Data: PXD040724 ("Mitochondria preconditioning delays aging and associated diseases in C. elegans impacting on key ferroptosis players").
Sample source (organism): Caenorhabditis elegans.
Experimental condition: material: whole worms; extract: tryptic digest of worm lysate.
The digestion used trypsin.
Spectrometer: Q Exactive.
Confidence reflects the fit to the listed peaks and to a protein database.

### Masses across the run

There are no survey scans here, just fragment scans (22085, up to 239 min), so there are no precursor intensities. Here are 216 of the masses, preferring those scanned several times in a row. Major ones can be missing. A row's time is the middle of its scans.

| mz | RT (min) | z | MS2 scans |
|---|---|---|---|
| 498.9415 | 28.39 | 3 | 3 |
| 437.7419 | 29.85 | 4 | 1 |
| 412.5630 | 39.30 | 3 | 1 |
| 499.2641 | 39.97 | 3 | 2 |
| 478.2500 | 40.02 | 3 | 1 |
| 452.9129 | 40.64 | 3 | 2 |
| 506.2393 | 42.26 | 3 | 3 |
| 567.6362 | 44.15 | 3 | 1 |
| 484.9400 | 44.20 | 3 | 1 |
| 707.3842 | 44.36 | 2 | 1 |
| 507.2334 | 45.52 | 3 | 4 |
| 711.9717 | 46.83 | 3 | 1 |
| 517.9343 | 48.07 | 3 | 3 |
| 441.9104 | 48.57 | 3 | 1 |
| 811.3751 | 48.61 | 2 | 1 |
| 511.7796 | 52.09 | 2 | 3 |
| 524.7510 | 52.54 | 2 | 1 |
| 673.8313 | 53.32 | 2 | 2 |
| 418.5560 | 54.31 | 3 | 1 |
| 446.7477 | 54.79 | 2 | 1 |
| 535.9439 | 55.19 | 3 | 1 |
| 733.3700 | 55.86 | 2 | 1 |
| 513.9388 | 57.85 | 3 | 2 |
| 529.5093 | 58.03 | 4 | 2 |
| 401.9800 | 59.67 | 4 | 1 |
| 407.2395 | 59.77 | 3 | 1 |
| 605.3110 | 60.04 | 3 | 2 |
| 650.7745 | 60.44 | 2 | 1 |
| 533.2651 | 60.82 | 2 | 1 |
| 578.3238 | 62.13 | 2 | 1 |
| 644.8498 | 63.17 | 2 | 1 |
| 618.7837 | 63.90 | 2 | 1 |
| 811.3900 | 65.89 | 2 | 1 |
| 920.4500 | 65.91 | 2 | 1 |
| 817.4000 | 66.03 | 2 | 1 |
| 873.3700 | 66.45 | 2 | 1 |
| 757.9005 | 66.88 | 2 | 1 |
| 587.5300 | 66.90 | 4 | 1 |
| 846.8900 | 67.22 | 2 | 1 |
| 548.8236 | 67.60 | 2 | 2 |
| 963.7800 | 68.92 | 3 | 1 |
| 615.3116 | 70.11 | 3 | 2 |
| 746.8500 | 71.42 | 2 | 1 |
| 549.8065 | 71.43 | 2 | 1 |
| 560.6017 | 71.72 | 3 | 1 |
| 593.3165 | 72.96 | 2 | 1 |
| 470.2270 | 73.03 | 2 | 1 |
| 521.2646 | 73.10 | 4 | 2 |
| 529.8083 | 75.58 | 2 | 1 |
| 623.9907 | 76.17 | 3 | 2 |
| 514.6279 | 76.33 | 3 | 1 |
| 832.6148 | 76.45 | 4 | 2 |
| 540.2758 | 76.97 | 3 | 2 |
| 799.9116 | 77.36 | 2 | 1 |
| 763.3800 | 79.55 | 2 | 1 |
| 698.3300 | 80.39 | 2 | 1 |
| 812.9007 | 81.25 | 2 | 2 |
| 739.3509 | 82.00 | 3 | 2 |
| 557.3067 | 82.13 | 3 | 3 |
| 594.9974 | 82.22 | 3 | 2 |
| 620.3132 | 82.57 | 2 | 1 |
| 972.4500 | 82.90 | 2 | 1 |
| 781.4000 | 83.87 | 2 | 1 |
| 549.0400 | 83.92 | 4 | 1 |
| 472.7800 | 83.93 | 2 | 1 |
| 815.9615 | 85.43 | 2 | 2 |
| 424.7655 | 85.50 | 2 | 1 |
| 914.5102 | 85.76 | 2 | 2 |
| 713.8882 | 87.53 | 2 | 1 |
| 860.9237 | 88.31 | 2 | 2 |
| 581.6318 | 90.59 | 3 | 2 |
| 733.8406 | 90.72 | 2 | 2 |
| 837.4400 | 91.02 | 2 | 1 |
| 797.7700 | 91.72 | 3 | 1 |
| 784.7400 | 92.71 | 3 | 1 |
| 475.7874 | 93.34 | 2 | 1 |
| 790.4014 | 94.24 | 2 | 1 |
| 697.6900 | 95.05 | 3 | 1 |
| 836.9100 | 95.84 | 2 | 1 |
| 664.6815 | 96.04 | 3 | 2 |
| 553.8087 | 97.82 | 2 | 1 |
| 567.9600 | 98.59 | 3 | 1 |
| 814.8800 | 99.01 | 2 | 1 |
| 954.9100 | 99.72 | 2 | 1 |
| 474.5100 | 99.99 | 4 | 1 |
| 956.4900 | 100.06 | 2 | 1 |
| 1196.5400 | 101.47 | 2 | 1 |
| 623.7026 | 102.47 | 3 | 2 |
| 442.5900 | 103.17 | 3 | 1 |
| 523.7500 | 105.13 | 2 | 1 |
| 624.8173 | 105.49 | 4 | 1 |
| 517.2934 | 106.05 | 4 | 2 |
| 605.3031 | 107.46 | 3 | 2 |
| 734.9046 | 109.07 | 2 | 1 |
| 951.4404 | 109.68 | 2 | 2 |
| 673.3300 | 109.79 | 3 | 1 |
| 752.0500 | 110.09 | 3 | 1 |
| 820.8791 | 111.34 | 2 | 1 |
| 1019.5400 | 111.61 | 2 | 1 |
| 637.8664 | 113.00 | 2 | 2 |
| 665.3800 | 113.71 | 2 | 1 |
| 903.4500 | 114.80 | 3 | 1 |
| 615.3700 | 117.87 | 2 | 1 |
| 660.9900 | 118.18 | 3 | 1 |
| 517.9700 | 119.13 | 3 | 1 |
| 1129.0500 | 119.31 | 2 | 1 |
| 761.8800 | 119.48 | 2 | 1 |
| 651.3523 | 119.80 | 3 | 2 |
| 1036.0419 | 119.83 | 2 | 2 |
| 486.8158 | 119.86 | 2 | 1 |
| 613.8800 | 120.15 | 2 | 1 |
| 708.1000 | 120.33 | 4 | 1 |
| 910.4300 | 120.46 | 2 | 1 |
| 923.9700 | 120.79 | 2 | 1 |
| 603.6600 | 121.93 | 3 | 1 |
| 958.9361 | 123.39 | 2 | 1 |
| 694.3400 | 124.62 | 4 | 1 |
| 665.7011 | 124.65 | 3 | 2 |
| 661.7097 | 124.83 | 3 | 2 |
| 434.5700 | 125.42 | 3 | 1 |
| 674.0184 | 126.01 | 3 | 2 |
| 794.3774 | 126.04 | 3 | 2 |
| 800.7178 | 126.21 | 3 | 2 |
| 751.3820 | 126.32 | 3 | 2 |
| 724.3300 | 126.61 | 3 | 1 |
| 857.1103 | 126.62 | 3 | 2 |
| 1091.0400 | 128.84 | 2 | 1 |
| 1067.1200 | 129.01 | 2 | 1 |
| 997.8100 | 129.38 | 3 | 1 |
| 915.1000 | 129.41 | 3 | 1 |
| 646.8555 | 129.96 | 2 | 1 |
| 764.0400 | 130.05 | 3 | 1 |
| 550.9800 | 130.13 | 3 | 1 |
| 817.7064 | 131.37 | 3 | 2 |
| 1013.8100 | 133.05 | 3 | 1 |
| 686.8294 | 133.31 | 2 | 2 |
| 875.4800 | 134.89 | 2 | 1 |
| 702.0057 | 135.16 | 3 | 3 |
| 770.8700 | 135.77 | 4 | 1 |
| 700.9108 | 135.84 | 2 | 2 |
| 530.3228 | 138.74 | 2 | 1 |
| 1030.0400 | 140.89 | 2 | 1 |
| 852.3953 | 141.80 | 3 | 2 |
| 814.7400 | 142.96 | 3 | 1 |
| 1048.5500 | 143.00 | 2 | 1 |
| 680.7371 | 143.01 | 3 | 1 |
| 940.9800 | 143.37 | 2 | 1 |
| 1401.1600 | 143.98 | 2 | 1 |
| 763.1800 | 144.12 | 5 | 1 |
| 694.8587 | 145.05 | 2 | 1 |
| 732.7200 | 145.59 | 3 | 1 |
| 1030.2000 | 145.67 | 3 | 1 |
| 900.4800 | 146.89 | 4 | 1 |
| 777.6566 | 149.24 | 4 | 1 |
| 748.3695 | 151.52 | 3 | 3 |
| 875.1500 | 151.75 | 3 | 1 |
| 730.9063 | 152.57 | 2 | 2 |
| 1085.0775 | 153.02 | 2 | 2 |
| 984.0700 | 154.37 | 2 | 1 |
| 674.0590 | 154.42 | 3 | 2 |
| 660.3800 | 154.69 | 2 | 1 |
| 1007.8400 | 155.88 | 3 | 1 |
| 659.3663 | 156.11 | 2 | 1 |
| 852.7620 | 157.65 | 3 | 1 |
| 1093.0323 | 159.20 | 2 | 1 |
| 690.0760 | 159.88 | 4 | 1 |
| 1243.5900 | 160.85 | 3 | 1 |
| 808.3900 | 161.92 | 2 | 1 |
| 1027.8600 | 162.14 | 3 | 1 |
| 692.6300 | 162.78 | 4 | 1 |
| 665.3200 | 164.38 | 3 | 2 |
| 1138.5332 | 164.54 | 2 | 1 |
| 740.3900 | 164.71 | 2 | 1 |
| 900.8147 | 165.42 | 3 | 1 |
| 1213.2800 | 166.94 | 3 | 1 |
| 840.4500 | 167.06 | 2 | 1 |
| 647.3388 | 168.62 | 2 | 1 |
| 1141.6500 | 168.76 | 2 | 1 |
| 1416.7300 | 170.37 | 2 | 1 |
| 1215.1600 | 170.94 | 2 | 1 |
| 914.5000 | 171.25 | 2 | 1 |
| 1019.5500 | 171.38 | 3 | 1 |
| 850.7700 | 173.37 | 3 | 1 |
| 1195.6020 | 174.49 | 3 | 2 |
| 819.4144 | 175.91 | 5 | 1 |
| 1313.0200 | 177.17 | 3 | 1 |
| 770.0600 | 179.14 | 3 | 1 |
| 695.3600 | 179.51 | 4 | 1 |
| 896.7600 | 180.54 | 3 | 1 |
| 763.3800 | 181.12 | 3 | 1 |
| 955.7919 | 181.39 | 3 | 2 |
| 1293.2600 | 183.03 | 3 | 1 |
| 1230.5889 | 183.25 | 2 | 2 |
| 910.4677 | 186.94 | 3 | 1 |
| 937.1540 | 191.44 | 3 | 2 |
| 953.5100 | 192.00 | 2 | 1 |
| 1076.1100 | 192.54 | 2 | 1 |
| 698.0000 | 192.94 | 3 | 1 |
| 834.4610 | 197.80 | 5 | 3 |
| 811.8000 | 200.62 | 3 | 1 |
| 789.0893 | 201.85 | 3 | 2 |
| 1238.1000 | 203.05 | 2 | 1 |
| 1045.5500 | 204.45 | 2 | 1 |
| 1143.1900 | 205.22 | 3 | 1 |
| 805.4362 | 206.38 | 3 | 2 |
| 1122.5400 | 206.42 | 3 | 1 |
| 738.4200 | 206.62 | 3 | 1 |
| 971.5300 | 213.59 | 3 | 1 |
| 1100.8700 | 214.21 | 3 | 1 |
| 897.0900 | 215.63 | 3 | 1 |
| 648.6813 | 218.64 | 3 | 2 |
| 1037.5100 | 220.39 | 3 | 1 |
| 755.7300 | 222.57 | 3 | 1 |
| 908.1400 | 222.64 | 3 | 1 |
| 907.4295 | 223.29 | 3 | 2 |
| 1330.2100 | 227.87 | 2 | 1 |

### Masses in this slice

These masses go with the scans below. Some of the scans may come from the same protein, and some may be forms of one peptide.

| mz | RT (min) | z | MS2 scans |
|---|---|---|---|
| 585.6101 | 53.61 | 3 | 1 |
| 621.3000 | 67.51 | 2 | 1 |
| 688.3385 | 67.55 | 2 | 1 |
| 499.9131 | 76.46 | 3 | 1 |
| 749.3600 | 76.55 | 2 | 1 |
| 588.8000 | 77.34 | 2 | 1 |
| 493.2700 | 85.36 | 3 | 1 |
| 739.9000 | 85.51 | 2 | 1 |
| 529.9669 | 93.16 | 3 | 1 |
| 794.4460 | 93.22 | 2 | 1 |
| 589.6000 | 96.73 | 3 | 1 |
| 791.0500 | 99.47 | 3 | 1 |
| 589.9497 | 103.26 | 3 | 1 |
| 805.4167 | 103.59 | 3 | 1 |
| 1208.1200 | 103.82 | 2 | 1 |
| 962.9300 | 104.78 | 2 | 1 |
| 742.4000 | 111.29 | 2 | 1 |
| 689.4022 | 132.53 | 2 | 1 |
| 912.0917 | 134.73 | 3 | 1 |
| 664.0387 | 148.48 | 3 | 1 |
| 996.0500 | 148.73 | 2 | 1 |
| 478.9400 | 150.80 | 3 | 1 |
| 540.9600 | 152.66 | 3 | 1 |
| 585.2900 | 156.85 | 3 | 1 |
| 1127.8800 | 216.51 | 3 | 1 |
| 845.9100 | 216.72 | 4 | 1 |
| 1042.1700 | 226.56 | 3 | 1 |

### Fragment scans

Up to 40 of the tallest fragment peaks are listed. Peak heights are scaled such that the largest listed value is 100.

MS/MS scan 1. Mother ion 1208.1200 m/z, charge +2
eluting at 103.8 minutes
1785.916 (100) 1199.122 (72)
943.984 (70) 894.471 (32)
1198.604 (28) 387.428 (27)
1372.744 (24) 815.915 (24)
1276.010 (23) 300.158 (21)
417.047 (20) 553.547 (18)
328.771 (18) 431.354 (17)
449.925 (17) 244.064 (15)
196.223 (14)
Matched peaks:
1372.744 → y12
1785.916 → y16
943.984 → y17++
300.158 → b3
1198.604 → precursor-H2O++
1199.122 → precursor-NH3++
Best match: EAVVETPNTTWSDIGGLQNVKR as its M+1 isotope
Match probability: 60%
Protein: Transitional endoplasmic reticulum ATPase homolog 1 (cdc-48.1, P54811) (or a close relative), if the peptide is right

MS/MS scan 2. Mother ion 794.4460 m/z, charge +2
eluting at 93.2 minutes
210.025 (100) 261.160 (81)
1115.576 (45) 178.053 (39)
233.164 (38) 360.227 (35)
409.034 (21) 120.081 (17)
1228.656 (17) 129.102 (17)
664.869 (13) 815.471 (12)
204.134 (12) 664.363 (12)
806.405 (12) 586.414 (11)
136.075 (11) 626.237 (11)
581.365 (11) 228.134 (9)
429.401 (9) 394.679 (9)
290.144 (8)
Matched peaks:
204.134 → y2
815.471 → y7
1115.576 → y10
1228.656 → y11
664.363 → y12++
261.160 → b2
360.227 → b3
129.102 → y1-H2O
233.164 → a2
228.134 → internal LN
120.081 → imm F
664.869 → y12++ isotope
Best match: FLVLNADNDRIIGK
Match probability: 90%
Protein: Profilin-3 (pfn-3, Q21193)

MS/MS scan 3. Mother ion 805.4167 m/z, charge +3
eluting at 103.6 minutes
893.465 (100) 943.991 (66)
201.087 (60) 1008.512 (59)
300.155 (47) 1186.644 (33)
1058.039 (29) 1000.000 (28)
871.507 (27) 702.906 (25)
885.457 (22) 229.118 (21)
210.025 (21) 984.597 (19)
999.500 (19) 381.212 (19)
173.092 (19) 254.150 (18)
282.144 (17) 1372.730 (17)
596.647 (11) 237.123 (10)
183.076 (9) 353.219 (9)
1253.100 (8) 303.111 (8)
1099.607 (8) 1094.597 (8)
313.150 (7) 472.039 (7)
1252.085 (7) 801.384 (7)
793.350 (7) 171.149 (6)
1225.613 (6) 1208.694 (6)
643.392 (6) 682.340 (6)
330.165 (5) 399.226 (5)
Matched peaks:
871.507 → y8
984.597 → y9
1099.607 → y10
1186.644 → y11
1372.730 → y12
893.465 → y16++
943.991 → y17++
1008.512 → y18++
1058.039 → y19++
201.087 → b2
300.155 → b3
399.226 → b4
999.500 → y18-H2O++
1000.000 → y18-NH3++
183.076 → b2-H2O
282.144 → b3-H2O
381.212 → b4-H2O
173.092 → a2
229.118 → internal VE
313.150 → internal TPN
330.165 → internal VET
Best match: EAVVETPNTTWSDIGGLQNVKR
Match probability: 90%
Protein: Transitional endoplasmic reticulum ATPase homolog 1 (cdc-48.1, P54811) (or a close relative)

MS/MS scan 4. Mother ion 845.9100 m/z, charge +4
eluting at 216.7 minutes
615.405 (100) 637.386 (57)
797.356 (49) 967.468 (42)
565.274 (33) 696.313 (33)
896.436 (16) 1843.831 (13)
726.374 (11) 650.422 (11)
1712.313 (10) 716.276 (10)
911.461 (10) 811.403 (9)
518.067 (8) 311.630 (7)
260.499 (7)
Matched peaks:
565.274 → y4
696.313 → y5
797.356 → y6
896.436 → y7
967.468 → y8
Best match: EKMELIDLEDDQIDAEVLNSLAVTMENFR
Match probability: 60%
Protein: Transitional endoplasmic reticulum ATPase homolog 1 (cdc-48.1, P54811), if the peptide is right

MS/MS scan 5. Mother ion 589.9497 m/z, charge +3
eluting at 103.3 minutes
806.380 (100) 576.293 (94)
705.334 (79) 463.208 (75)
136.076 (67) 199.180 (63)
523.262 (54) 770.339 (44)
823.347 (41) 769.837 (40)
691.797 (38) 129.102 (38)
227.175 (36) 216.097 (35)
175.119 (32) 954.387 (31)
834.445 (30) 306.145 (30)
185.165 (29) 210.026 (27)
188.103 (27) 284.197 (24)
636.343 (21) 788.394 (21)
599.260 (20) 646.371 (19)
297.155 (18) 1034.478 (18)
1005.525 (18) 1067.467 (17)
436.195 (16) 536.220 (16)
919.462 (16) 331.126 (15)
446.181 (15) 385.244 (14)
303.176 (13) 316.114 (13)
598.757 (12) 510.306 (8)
Matched peaks:
175.119 → y1
303.176 → y2
463.208 → y3
576.293 → y4
705.334 → y5
806.380 → y6
919.462 → y7
1034.478 → y8
216.097 → b2
446.181 → y3-NH3
297.155 → b3-H2O
188.103 → a2
331.126 → internal SGAD
Best match: NTVGFSGADLTEIC(cam)QR
Match probability: 99%
Protein: Transitional endoplasmic reticulum ATPase homolog 1 (cdc-48.1, P54811) (or a close relative)

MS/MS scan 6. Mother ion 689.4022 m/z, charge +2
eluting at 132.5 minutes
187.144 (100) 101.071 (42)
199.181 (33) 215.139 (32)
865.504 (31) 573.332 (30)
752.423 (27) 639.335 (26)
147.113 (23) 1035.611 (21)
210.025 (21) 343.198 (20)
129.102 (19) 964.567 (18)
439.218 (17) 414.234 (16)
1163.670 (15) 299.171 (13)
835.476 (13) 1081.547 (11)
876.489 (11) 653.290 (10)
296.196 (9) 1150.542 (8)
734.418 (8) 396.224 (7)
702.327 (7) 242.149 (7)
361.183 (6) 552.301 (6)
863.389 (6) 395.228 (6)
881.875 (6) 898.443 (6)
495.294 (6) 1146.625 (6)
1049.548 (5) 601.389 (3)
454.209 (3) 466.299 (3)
Matched peaks:
147.113 → y1
439.218 → y3
552.301 → y4
639.335 → y5
752.423 → y6
865.504 → y7
964.567 → y8
1035.611 → y9
1163.670 → y10
215.139 → b2
343.198 → b3
414.234 → b4
129.102 → y1-H2O
734.418 → y6-H2O
573.332 → y10-H2O++
396.224 → b4-H2O
495.294 → b5-H2O
187.144 → a2
242.149 → internal IQ
299.171 → internal QAV
101.071 → imm Q
Best match: TIQAVIISIYEK
Match probability: 99%
Protein: Profilin-3 (pfn-3, Q21193)

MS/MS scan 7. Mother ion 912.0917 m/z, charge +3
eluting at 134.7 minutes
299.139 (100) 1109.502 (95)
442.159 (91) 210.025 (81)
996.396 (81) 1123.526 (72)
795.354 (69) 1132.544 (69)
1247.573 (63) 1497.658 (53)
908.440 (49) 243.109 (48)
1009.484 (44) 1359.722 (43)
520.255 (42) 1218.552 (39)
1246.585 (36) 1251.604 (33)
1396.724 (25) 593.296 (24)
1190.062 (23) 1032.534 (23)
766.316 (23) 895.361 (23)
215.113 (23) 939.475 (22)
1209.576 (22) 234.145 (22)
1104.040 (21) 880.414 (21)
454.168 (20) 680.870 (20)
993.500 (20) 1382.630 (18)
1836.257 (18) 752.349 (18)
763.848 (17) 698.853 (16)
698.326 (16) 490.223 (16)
Matched peaks:
520.255 → y5
766.316 → y7
895.361 → y8
996.396 → y9
1109.502 → y10
1246.585 → y25++
243.109 → b4
763.848 → b18++
1123.526 → y22-NH3++
1209.576 → y24-NH3++
454.168 → b7-H2O
215.113 → a4
Best match: GGGAGGDGGGASDRVINQVLTEMDGMNAK
Match probability: 90%
Protein: Transitional endoplasmic reticulum ATPase homolog 1 (cdc-48.1, P54811)

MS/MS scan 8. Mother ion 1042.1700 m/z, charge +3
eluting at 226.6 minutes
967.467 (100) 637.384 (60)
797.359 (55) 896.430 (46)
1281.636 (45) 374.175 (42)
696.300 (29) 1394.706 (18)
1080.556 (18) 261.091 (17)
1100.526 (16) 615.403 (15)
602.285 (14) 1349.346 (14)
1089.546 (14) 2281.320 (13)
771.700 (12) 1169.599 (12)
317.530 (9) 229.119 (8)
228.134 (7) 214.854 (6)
Matched peaks:
797.359 → y6
896.430 → y7
967.467 → y8
1080.556 → y9
1281.636 → y11
1394.706 → y12
261.091 → b2
374.175 → b3
602.285 → b5
228.134 → internal LN
229.119 → internal ID
Best match: MELIDLEDDQIDAEVLNSLAVTMENFR as its M+1 isotope
Match probability: 85%
Protein: Transitional endoplasmic reticulum ATPase homolog 1 (cdc-48.1, P54811)

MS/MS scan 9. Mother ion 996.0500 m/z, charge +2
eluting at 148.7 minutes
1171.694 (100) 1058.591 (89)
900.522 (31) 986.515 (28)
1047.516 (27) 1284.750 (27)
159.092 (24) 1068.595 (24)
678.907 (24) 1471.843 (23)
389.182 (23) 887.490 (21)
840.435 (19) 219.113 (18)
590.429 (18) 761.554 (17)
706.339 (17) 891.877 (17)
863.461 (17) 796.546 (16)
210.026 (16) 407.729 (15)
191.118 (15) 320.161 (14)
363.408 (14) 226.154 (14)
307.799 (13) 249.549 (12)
Matched peaks:
900.522 → y8
1058.591 → y10
1171.694 → y11
1284.750 → y12
219.113 → b2
320.161 → b3
706.339 → b7
389.182 → b4-H2O
191.118 → a2
Best match: AFTSLDALLGTGLRLEGQK as its M+1 isotope
Match probability: 90%
Protein: Profilin-3 (pfn-3, Q21193)

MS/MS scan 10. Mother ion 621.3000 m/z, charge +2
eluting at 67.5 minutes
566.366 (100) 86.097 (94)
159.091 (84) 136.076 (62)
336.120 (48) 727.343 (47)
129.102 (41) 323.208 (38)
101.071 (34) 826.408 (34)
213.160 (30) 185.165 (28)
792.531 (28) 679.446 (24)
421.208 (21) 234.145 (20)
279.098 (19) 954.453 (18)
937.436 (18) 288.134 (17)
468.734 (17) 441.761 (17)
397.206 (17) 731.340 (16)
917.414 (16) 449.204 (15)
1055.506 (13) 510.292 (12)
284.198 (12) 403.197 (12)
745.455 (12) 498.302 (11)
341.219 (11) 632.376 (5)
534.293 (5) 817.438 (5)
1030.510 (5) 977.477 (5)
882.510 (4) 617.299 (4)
Matched peaks:
234.145 → y2
397.206 → y3
510.292 → y4
727.343 → y6
826.408 → y7
954.453 → y8
1055.506 → y9
288.134 → b2
129.102 → y1-H2O
937.436 → y8-NH3
468.734 → y8-H2O++
86.097 → imm L/I
101.071 → imm Q
136.076 → imm Y
159.091 → imm W
Best match: WTQVGC(cam)IYSK
Match probability: 99%
Protein: Abnormal cell migration protein 18-like fibronectin type I domain-containing protein (CELE_F25E2.2, G4SF79)

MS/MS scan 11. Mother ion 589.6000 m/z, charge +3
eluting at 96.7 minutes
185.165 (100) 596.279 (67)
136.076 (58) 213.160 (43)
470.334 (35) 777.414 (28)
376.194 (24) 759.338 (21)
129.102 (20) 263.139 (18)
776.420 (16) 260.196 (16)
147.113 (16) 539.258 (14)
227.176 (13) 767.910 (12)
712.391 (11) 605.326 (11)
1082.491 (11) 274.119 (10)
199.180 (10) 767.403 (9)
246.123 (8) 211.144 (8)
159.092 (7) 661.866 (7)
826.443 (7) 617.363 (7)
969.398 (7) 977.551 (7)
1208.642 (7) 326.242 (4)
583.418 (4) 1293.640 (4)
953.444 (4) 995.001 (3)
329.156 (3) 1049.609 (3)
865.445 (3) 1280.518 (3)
Matched peaks: none
Best match: unknown

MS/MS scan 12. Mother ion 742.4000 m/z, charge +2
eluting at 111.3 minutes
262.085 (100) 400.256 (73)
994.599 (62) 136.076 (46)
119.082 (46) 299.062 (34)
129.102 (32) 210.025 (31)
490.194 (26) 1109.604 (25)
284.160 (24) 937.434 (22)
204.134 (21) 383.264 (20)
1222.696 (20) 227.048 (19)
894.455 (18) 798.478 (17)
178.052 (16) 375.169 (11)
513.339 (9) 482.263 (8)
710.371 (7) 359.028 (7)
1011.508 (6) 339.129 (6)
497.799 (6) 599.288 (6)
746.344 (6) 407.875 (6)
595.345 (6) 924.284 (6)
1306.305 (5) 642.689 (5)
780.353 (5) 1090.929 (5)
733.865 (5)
Matched peaks:
204.134 → y2
400.256 → y4
513.339 → y5
798.478 → y8
994.599 → y10
497.799 → y10++
1109.604 → y11
1222.696 → y12
262.085 → b2
375.169 → b3
490.194 → b4
129.102 → y1-H2O
482.263 → internal PVGEV
595.345 → internal PVGEVL
Best match: TC(cam)LDPVGEVLPVGK
Match probability: 90%
Protein: Abnormal cell migration protein 18-like fibronectin type I domain-containing protein (CELE_F25E2.2, G4SF79)

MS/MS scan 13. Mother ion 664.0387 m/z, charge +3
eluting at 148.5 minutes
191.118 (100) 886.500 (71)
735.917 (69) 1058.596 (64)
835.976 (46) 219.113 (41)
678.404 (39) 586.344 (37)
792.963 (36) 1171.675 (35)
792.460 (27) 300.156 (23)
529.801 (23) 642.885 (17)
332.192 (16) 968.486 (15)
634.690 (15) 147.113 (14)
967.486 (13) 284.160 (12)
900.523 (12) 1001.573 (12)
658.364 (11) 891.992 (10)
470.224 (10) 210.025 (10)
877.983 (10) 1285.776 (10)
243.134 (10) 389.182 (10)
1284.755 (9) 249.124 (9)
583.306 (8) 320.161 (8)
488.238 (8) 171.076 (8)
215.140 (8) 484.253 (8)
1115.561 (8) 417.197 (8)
Matched peaks:
147.113 → y1
332.192 → y3
900.523 → y8
1001.573 → y9
1058.596 → y10
529.801 → y10++
1171.675 → y11
586.344 → y11++
1284.755 → y12
642.885 → y12++
678.404 → y13++
735.917 → y14++
792.460 → y15++
835.976 → y16++
886.500 → y17++
219.113 → b2
320.161 → b3
877.983 → y17-NH3++
389.182 → b4-H2O
191.118 → a2
658.364 → precursor-NH3+++
215.140 → internal LE-CO
243.134 → internal LE
249.124 → internal FT
300.156 → internal LDA
417.197 → internal TSLD
792.963 → y15++ isotope
Best match: AFTSLDALLGTGLRLEGQK
Match probability: 99%
Protein: Profilin-3 (pfn-3, Q21193)

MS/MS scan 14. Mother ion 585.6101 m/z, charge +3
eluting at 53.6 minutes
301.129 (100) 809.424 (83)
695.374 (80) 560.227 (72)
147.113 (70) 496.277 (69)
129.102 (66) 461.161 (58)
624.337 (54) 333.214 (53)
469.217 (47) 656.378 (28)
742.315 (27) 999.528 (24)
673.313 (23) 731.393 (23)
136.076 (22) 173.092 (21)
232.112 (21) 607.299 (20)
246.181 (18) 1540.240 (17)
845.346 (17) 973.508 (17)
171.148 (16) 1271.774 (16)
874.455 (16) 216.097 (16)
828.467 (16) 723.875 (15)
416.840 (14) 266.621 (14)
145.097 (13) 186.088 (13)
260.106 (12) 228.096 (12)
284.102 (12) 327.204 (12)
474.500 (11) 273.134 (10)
Matched peaks:
147.113 → y1
246.181 → y2
333.214 → y3
496.277 → y4
624.337 → y5
695.374 → y6
809.424 → y7
301.129 → b2
461.161 → b3
560.227 → b4
673.313 → b5
129.102 → y1-H2O
273.134 → a2
186.088 → internal NA
216.097 → internal TN
232.112 → internal C(cam)V-CO
260.106 → internal C(cam)V
136.076 → imm Y
Best match: YHC(cam)VIDGTNAQYSVK
Match probability: 99%
Protein: Abnormal cell migration protein 18-like fibronectin type I domain-containing protein (CELE_F25E2.2, G4SF79)

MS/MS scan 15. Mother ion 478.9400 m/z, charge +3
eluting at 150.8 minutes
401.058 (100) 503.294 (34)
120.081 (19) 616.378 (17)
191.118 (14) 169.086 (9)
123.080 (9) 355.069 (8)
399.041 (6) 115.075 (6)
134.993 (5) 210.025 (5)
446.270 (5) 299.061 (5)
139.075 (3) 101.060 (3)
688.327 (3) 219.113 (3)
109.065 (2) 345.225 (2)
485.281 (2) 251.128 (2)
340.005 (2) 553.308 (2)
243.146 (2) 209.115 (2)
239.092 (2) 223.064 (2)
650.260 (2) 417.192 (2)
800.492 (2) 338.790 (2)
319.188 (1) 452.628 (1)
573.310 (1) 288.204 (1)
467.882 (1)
Against scan 13, the neutral mass is about 555.30 Da lighter. Recurring here: that scan's b2. Moved by the same mass: that scan's y8 to 345.225 (y3 here), y9 to 446.270 (y4 here), y10 to 503.294 (y5 here), y11 to 616.378 (y6 here).
Matched peaks:
288.204 → y2
345.225 → y3
446.270 → y4
503.294 → y5
616.378 → y6
800.492 → y8
219.113 → b2
485.281 → y5-H2O
243.146 → y5-H2O++
688.327 → b7-H2O
191.118 → a2
120.081 → imm F
Best match: AFTSLDALLGTGLR
Match probability: 90%
Protein: Profilin-3 (pfn-3, Q21193)

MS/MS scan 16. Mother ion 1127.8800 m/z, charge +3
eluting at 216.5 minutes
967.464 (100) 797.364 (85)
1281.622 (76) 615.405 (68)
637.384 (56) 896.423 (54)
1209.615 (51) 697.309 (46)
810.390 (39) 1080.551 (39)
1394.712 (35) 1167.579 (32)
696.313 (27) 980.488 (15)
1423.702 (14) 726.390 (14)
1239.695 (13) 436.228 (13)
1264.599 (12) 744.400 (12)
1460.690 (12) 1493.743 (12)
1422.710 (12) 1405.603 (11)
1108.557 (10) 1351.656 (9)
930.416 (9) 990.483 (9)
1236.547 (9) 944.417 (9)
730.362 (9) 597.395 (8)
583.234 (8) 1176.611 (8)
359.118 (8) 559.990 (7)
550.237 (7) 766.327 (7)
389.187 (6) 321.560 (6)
Matched peaks:
436.228 → y3
696.313 → y5
797.364 → y6
896.423 → y7
967.464 → y8
1080.551 → y9
1167.579 → y10
1281.622 → y11
1394.712 → y12
389.187 → b3
744.400 → b6
944.417 → b16++
1264.599 → y11-NH3
1423.702 → y25-NH3++
726.390 → b6-H2O
359.118 → internal DDQ
Best match: EKMELIDLEDDQIDAEVLNSLAVTMENFR as its M+1 isotope
Match probability: 85%
Protein: Transitional endoplasmic reticulum ATPase homolog 1 (cdc-48.1, P54811)

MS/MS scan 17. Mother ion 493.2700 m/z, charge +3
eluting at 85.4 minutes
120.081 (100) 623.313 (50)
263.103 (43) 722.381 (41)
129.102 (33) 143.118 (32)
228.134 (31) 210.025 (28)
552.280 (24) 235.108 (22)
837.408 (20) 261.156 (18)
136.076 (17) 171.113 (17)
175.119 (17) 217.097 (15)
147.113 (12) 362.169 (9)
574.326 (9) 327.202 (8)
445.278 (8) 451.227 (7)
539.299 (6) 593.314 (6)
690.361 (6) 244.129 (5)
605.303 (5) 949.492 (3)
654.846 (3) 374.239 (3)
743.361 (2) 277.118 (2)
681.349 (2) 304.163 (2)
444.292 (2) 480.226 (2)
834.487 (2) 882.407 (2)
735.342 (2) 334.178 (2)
Matched peaks:
147.113 → y1
261.156 → y2
374.239 → y3
445.278 → y4
574.326 → y5
834.487 → y7
949.492 → y8
539.299 → y9++
171.113 → b2
129.102 → y1-H2O
244.129 → y2-NH3
681.349 → y12-NH3++
143.118 → a2
120.081 → imm F
Best match: VATEKDFLEAINK
Match probability: 99%
Protein: 26S proteasome regulatory subunit 7 (rpt-1, Q18787)
Likely also present: FDVATFER, charge 2, m/z 492.74; its peaks: y1 175.119, b2 263.103, y2 304.163, b3 362.169, y3 451.227, y4 552.280, y5 623.313, y6 722.381, y7 837.408

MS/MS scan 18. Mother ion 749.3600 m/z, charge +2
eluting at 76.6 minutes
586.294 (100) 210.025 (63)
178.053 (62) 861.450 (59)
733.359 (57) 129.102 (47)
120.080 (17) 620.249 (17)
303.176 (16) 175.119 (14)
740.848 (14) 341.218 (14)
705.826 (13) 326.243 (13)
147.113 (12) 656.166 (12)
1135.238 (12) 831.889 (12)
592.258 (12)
Matched peaks:
175.119 → y1
303.176 → y2
586.294 → y5
733.359 → y6
861.450 → y7
620.249 → b6-NH3
740.848 → precursor-NH3++
120.080 → imm F
Best match: GFGNNFKFPGEQR
Match probability: 90%
Protein: Transitional endoplasmic reticulum ATPase homolog 1 (cdc-48.1, P54811)

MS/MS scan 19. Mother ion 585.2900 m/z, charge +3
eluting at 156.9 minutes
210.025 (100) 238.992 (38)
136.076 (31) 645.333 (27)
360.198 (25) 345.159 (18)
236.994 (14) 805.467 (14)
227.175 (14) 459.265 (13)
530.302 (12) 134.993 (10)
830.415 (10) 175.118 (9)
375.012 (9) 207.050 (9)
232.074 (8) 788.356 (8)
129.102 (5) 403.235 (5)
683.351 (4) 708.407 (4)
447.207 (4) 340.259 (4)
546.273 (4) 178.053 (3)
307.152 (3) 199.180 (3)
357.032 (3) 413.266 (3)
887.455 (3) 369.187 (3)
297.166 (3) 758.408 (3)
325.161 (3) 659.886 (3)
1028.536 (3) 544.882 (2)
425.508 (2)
Matched peaks:
175.118 → y1
360.198 → y4
459.265 → y5
530.302 → y6
645.333 → y7
758.408 → y8
887.455 → y9
232.074 → b2
345.159 → b3
Best match: AC(cam)LIFFDEIDAVGGAR
Match probability: 99%
Protein: 26S proteasome regulatory subunit 7 (rpt-1, Q18787)

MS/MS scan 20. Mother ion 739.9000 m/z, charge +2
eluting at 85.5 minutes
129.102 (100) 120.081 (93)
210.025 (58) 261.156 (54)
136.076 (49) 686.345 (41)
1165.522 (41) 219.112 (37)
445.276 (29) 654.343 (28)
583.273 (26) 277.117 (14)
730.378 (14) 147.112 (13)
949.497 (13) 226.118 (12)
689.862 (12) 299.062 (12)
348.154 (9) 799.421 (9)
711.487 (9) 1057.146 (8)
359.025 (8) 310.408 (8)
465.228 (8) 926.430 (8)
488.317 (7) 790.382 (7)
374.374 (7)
Matched peaks:
147.112 → y1
261.156 → y2
445.276 → y4
949.497 → y8
654.343 → y11++
689.862 → y12++
129.102 → y1-H2O
120.081 → imm F
Best match: VATEKDFLEAINK as its M+1 isotope
Match probability: 99%
Protein: 26S proteasome regulatory subunit 7 (rpt-1, Q18787)

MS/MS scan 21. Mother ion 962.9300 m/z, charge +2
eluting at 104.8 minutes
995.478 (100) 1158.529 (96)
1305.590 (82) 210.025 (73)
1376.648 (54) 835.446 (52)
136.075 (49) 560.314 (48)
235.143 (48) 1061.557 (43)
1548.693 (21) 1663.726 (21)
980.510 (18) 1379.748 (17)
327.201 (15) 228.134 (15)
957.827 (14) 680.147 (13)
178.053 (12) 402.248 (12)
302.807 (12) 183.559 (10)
Matched peaks:
402.248 → y3
560.314 → y5
835.446 → y7
995.478 → y8
1376.648 → y11
235.143 → a2
228.134 → internal QV
136.075 → imm Y
Best match: YVDGNAFYC(cam)FQGTQVR
Match probability: 90%
Protein: Abnormal cell migration protein 18-like fibronectin type I domain-containing protein (CELE_F25E2.2, G4SF79)

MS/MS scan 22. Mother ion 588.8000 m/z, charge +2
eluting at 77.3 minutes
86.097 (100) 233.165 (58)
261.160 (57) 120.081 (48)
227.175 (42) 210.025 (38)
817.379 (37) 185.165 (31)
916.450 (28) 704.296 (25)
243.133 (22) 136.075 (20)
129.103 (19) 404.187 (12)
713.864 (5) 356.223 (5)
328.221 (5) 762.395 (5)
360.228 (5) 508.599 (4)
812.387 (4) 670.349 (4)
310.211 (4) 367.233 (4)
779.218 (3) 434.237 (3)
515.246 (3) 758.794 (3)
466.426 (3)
Relative to scan 2, this peptide measures about 411.29 Da lighter. Shared peaks include that scan's b2 and b3. Moved by the same mass: that scan's y7 to 404.187 (y3 here), y10 to 704.296 (y6 here), y11 to 817.379 (y7 here).
Matched peaks:
404.187 → y3
704.296 → y6
817.379 → y7
916.450 → y8
261.160 → b2
360.228 → b3
233.165 → a2
86.097 → imm L/I
120.081 → imm F
Best match: FLVLNADNDR
Match probability: 90%
Protein: Profilin-3 (pfn-3, Q21193)

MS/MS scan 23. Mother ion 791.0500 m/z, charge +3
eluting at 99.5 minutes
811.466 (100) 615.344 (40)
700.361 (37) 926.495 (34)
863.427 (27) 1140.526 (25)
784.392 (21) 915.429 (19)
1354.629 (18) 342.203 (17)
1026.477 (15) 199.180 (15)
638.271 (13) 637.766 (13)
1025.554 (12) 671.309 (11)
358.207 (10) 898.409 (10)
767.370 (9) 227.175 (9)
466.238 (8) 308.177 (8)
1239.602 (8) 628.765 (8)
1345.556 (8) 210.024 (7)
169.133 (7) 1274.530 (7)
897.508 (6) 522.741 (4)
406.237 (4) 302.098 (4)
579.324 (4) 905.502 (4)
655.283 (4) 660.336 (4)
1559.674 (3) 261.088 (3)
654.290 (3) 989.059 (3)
Matched peaks:
615.344 → y5
308.177 → y5++
811.466 → y7
406.237 → y7++
926.495 → y8
1025.554 → y9
671.309 → b6
784.392 → b7
915.429 → b8
522.741 → b9++
1274.530 → b11
637.766 → b11++
1345.556 → b12
1559.674 → b14
654.290 → b6-NH3
767.370 → b7-NH3
898.409 → b8-NH3
1026.477 → b9-H2O
628.765 → b11-H2O++
261.088 → internal ME
302.098 → internal DDA
638.271 → b11++ isotope
Best match: QARGEELMEDDAVDPVPEITR as its M+1 isotope
Match probability: 90%
Protein: Transitional endoplasmic reticulum ATPase homolog 1 (cdc-48.1, P54811)

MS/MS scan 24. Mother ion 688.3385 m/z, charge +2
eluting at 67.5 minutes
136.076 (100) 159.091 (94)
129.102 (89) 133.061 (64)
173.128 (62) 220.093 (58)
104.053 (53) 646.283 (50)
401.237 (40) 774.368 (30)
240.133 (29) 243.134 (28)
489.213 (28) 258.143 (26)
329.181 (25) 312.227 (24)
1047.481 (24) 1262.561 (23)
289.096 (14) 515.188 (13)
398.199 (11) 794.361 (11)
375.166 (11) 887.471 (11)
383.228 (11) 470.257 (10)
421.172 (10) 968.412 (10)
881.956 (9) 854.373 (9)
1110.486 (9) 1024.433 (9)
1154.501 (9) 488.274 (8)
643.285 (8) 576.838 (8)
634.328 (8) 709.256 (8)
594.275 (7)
Matched peaks:
421.172 → y3
646.283 → y5
774.368 → y6
887.471 → y7
1047.481 → y8
1262.561 → y11
258.143 → b3
329.181 → b4
489.213 → b5
243.134 → y2-H2O
240.133 → b3-H2O
173.128 → a2
289.096 → internal GAC(cam)
515.188 → internal PQC(cam)E
Best match: ISGAC(cam)LKPQC(cam)EI
Match probability: 99%
Protein: Abnormal cell migration protein 18-like fibronectin type I domain-containing protein (CELE_F25E2.2, G4SF79)

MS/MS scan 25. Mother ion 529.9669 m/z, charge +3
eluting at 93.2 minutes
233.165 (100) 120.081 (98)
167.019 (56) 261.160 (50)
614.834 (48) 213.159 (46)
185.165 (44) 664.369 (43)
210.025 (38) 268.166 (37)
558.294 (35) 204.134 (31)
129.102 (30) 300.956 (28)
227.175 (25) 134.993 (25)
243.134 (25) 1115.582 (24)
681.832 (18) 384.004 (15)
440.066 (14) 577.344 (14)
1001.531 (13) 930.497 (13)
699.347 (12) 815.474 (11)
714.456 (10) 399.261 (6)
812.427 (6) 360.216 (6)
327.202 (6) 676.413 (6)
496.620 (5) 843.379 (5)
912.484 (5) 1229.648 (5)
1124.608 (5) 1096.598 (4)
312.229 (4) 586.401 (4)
Same neutral mass as scan 2, at another charge and at about the same time. Recurring here: scan 2's b2, y2, y7, y10 and y12++.
Matched peaks:
204.134 → y2
586.401 → y5
815.474 → y7
930.497 → y8
1001.531 → y9
1115.582 → y10
558.294 → y10++
614.834 → y11++
664.369 → y12++
261.160 → b2
129.102 → y1-H2O
912.484 → y8-H2O
233.165 → a2
185.165 → internal LV-CO
213.159 → internal LV
227.175 → internal II
327.202 → internal VLN
120.081 → imm F
Best match: FLVLNADNDRIIGK
Match probability: 99%
Protein: Profilin-3 (pfn-3, Q21193)

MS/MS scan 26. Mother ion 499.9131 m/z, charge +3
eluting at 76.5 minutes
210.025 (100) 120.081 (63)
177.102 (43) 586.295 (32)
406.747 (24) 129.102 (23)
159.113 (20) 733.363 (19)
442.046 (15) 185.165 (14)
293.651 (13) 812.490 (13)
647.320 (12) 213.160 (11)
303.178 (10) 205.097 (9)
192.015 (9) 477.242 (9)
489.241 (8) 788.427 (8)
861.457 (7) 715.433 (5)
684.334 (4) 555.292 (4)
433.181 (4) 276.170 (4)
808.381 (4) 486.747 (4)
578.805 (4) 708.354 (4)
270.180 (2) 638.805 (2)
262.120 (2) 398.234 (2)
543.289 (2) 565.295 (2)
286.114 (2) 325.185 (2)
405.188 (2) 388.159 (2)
Same neutral mass as scan 18, at another charge and at about the same time. Recurring here: scan 18's y2, y5, y6 and y7.
Matched peaks:
303.178 → y2
489.241 → y4
586.295 → y5
293.651 → y5++
733.363 → y6
861.457 → y7
647.320 → y11++
205.097 → b2
262.120 → b3
638.805 → y11-NH3++
177.102 → a2
276.170 → internal FK
286.114 → internal GNN
433.181 → internal FGNN
120.081 → imm F
Best match: GFGNNFKFPGEQR
Match probability: 99%
Protein: Transitional endoplasmic reticulum ATPase homolog 1 (cdc-48.1, P54811)

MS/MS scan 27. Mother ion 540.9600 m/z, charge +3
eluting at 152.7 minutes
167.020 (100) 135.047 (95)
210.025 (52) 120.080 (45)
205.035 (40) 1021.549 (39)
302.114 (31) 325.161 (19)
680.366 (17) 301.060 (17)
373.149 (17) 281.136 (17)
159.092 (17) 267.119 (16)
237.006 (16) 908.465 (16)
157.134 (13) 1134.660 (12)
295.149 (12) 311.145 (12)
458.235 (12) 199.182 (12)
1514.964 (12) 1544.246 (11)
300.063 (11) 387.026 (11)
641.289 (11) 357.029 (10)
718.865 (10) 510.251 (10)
Matched peaks: none
Best match: no confident match

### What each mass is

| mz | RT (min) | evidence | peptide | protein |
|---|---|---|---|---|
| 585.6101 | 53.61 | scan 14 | YHC(cam)VIDGTNAQYSVK | Abnormal cell migration protein 18-like fibronectin type I domain-containing protein (G4SF79) |
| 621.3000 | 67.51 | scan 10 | WTQVGC(cam)IYSK | Abnormal cell migration protein 18-like fibronectin type I domain-containing protein (G4SF79) |
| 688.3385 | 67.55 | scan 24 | ISGAC(cam)LKPQC(cam)EI | Abnormal cell migration protein 18-like fibronectin type I domain-containing protein (G4SF79) |
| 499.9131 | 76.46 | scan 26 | GFGNNFKFPGEQR | cdc-48.1 |
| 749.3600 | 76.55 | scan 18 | GFGNNFKFPGEQR | cdc-48.1 |
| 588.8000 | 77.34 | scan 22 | FLVLNADNDR | pfn-3 |
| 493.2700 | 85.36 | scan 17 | VATEKDFLEAINK | rpt-1 |
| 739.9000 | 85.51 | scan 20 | VATEKDFLEAINK as its M+1 isotope | rpt-1 |
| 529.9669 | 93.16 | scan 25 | FLVLNADNDRIIGK | pfn-3 |
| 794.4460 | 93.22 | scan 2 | FLVLNADNDRIIGK | pfn-3 |
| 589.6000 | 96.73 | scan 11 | unknown | - |
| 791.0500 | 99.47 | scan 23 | QARGEELMEDDAVDPVPEITR as its M+1 isotope | cdc-48.1 |
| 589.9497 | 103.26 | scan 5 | NTVGFSGADLTEIC(cam)QR | cdc-48.1 (or a close relative) |
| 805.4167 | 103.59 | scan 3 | EAVVETPNTTWSDIGGLQNVKR | cdc-48.1 (or a close relative) |
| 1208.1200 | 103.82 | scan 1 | EAVVETPNTTWSDIGGLQNVKR as its M+1 isotope (uncertain) | cdc-48.1 (or a close relative), if the peptide is right |
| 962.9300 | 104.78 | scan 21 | YVDGNAFYC(cam)FQGTQVR | Abnormal cell migration protein 18-like fibronectin type I domain-containing protein (G4SF79) |
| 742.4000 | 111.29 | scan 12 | TC(cam)LDPVGEVLPVGK | Abnormal cell migration protein 18-like fibronectin type I domain-containing protein (G4SF79) |
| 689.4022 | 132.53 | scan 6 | TIQAVIISIYEK | pfn-3 |
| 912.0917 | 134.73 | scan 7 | GGGAGGDGGGASDRVINQVLTEMDGMNAK | cdc-48.1 |
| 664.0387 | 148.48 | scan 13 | AFTSLDALLGTGLRLEGQK | pfn-3 |
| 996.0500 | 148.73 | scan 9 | AFTSLDALLGTGLRLEGQK as its M+1 isotope | pfn-3 |
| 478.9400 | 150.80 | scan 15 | AFTSLDALLGTGLR | pfn-3 |
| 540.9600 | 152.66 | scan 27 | unknown | - |
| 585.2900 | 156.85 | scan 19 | AC(cam)LIFFDEIDAVGGAR | rpt-1 |
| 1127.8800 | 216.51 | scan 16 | EKMELIDLEDDQIDAEVLNSLAVTMENFR as its M+1 isotope | cdc-48.1 |
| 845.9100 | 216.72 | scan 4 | EKMELIDLEDDQIDAEVLNSLAVTMENFR (uncertain) | cdc-48.1, if the peptide is right |
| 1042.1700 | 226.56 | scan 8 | MELIDLEDDQIDAEVLNSLAVTMENFR as its M+1 isotope | cdc-48.1 |

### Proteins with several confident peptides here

- Scans 2, 6, 9, 13, 15, 22 and 25: 5 peptides of Profilin-3 (pfn-3, Q21193). These scans cover residues 49-81 and 92-103 of its 126 residues.
- Scans 3, 5, 7, 8, 16, 18, 23 and 26: 7 peptides of Transitional endoplasmic reticulum ATPase homolog 1 (cdc-48.1, P54811). These scans cover residues 431-459, 472-493, 593-621, 685-700, 724-744 and 778-790 of its 809 residues. 2 of the peptides could also come from a close relative. Scans 1 and 4 may belong here too.
- Scans 10, 12, 14, 21 and 24: 5 peptides of Abnormal cell migration protein 18-like fibronectin type I domain-containing protein (CELE_F25E2.2, G4SF79). These scans cover residues 79-107, 279-294, 339-348 and 613-624 of its 624 residues.
- Scans 17, 19 and 20: 2 peptides of 26S proteasome regulatory subunit 7 (rpt-1, Q18787). These scans cover residues 271-286 and 405-417 of its 435 residues.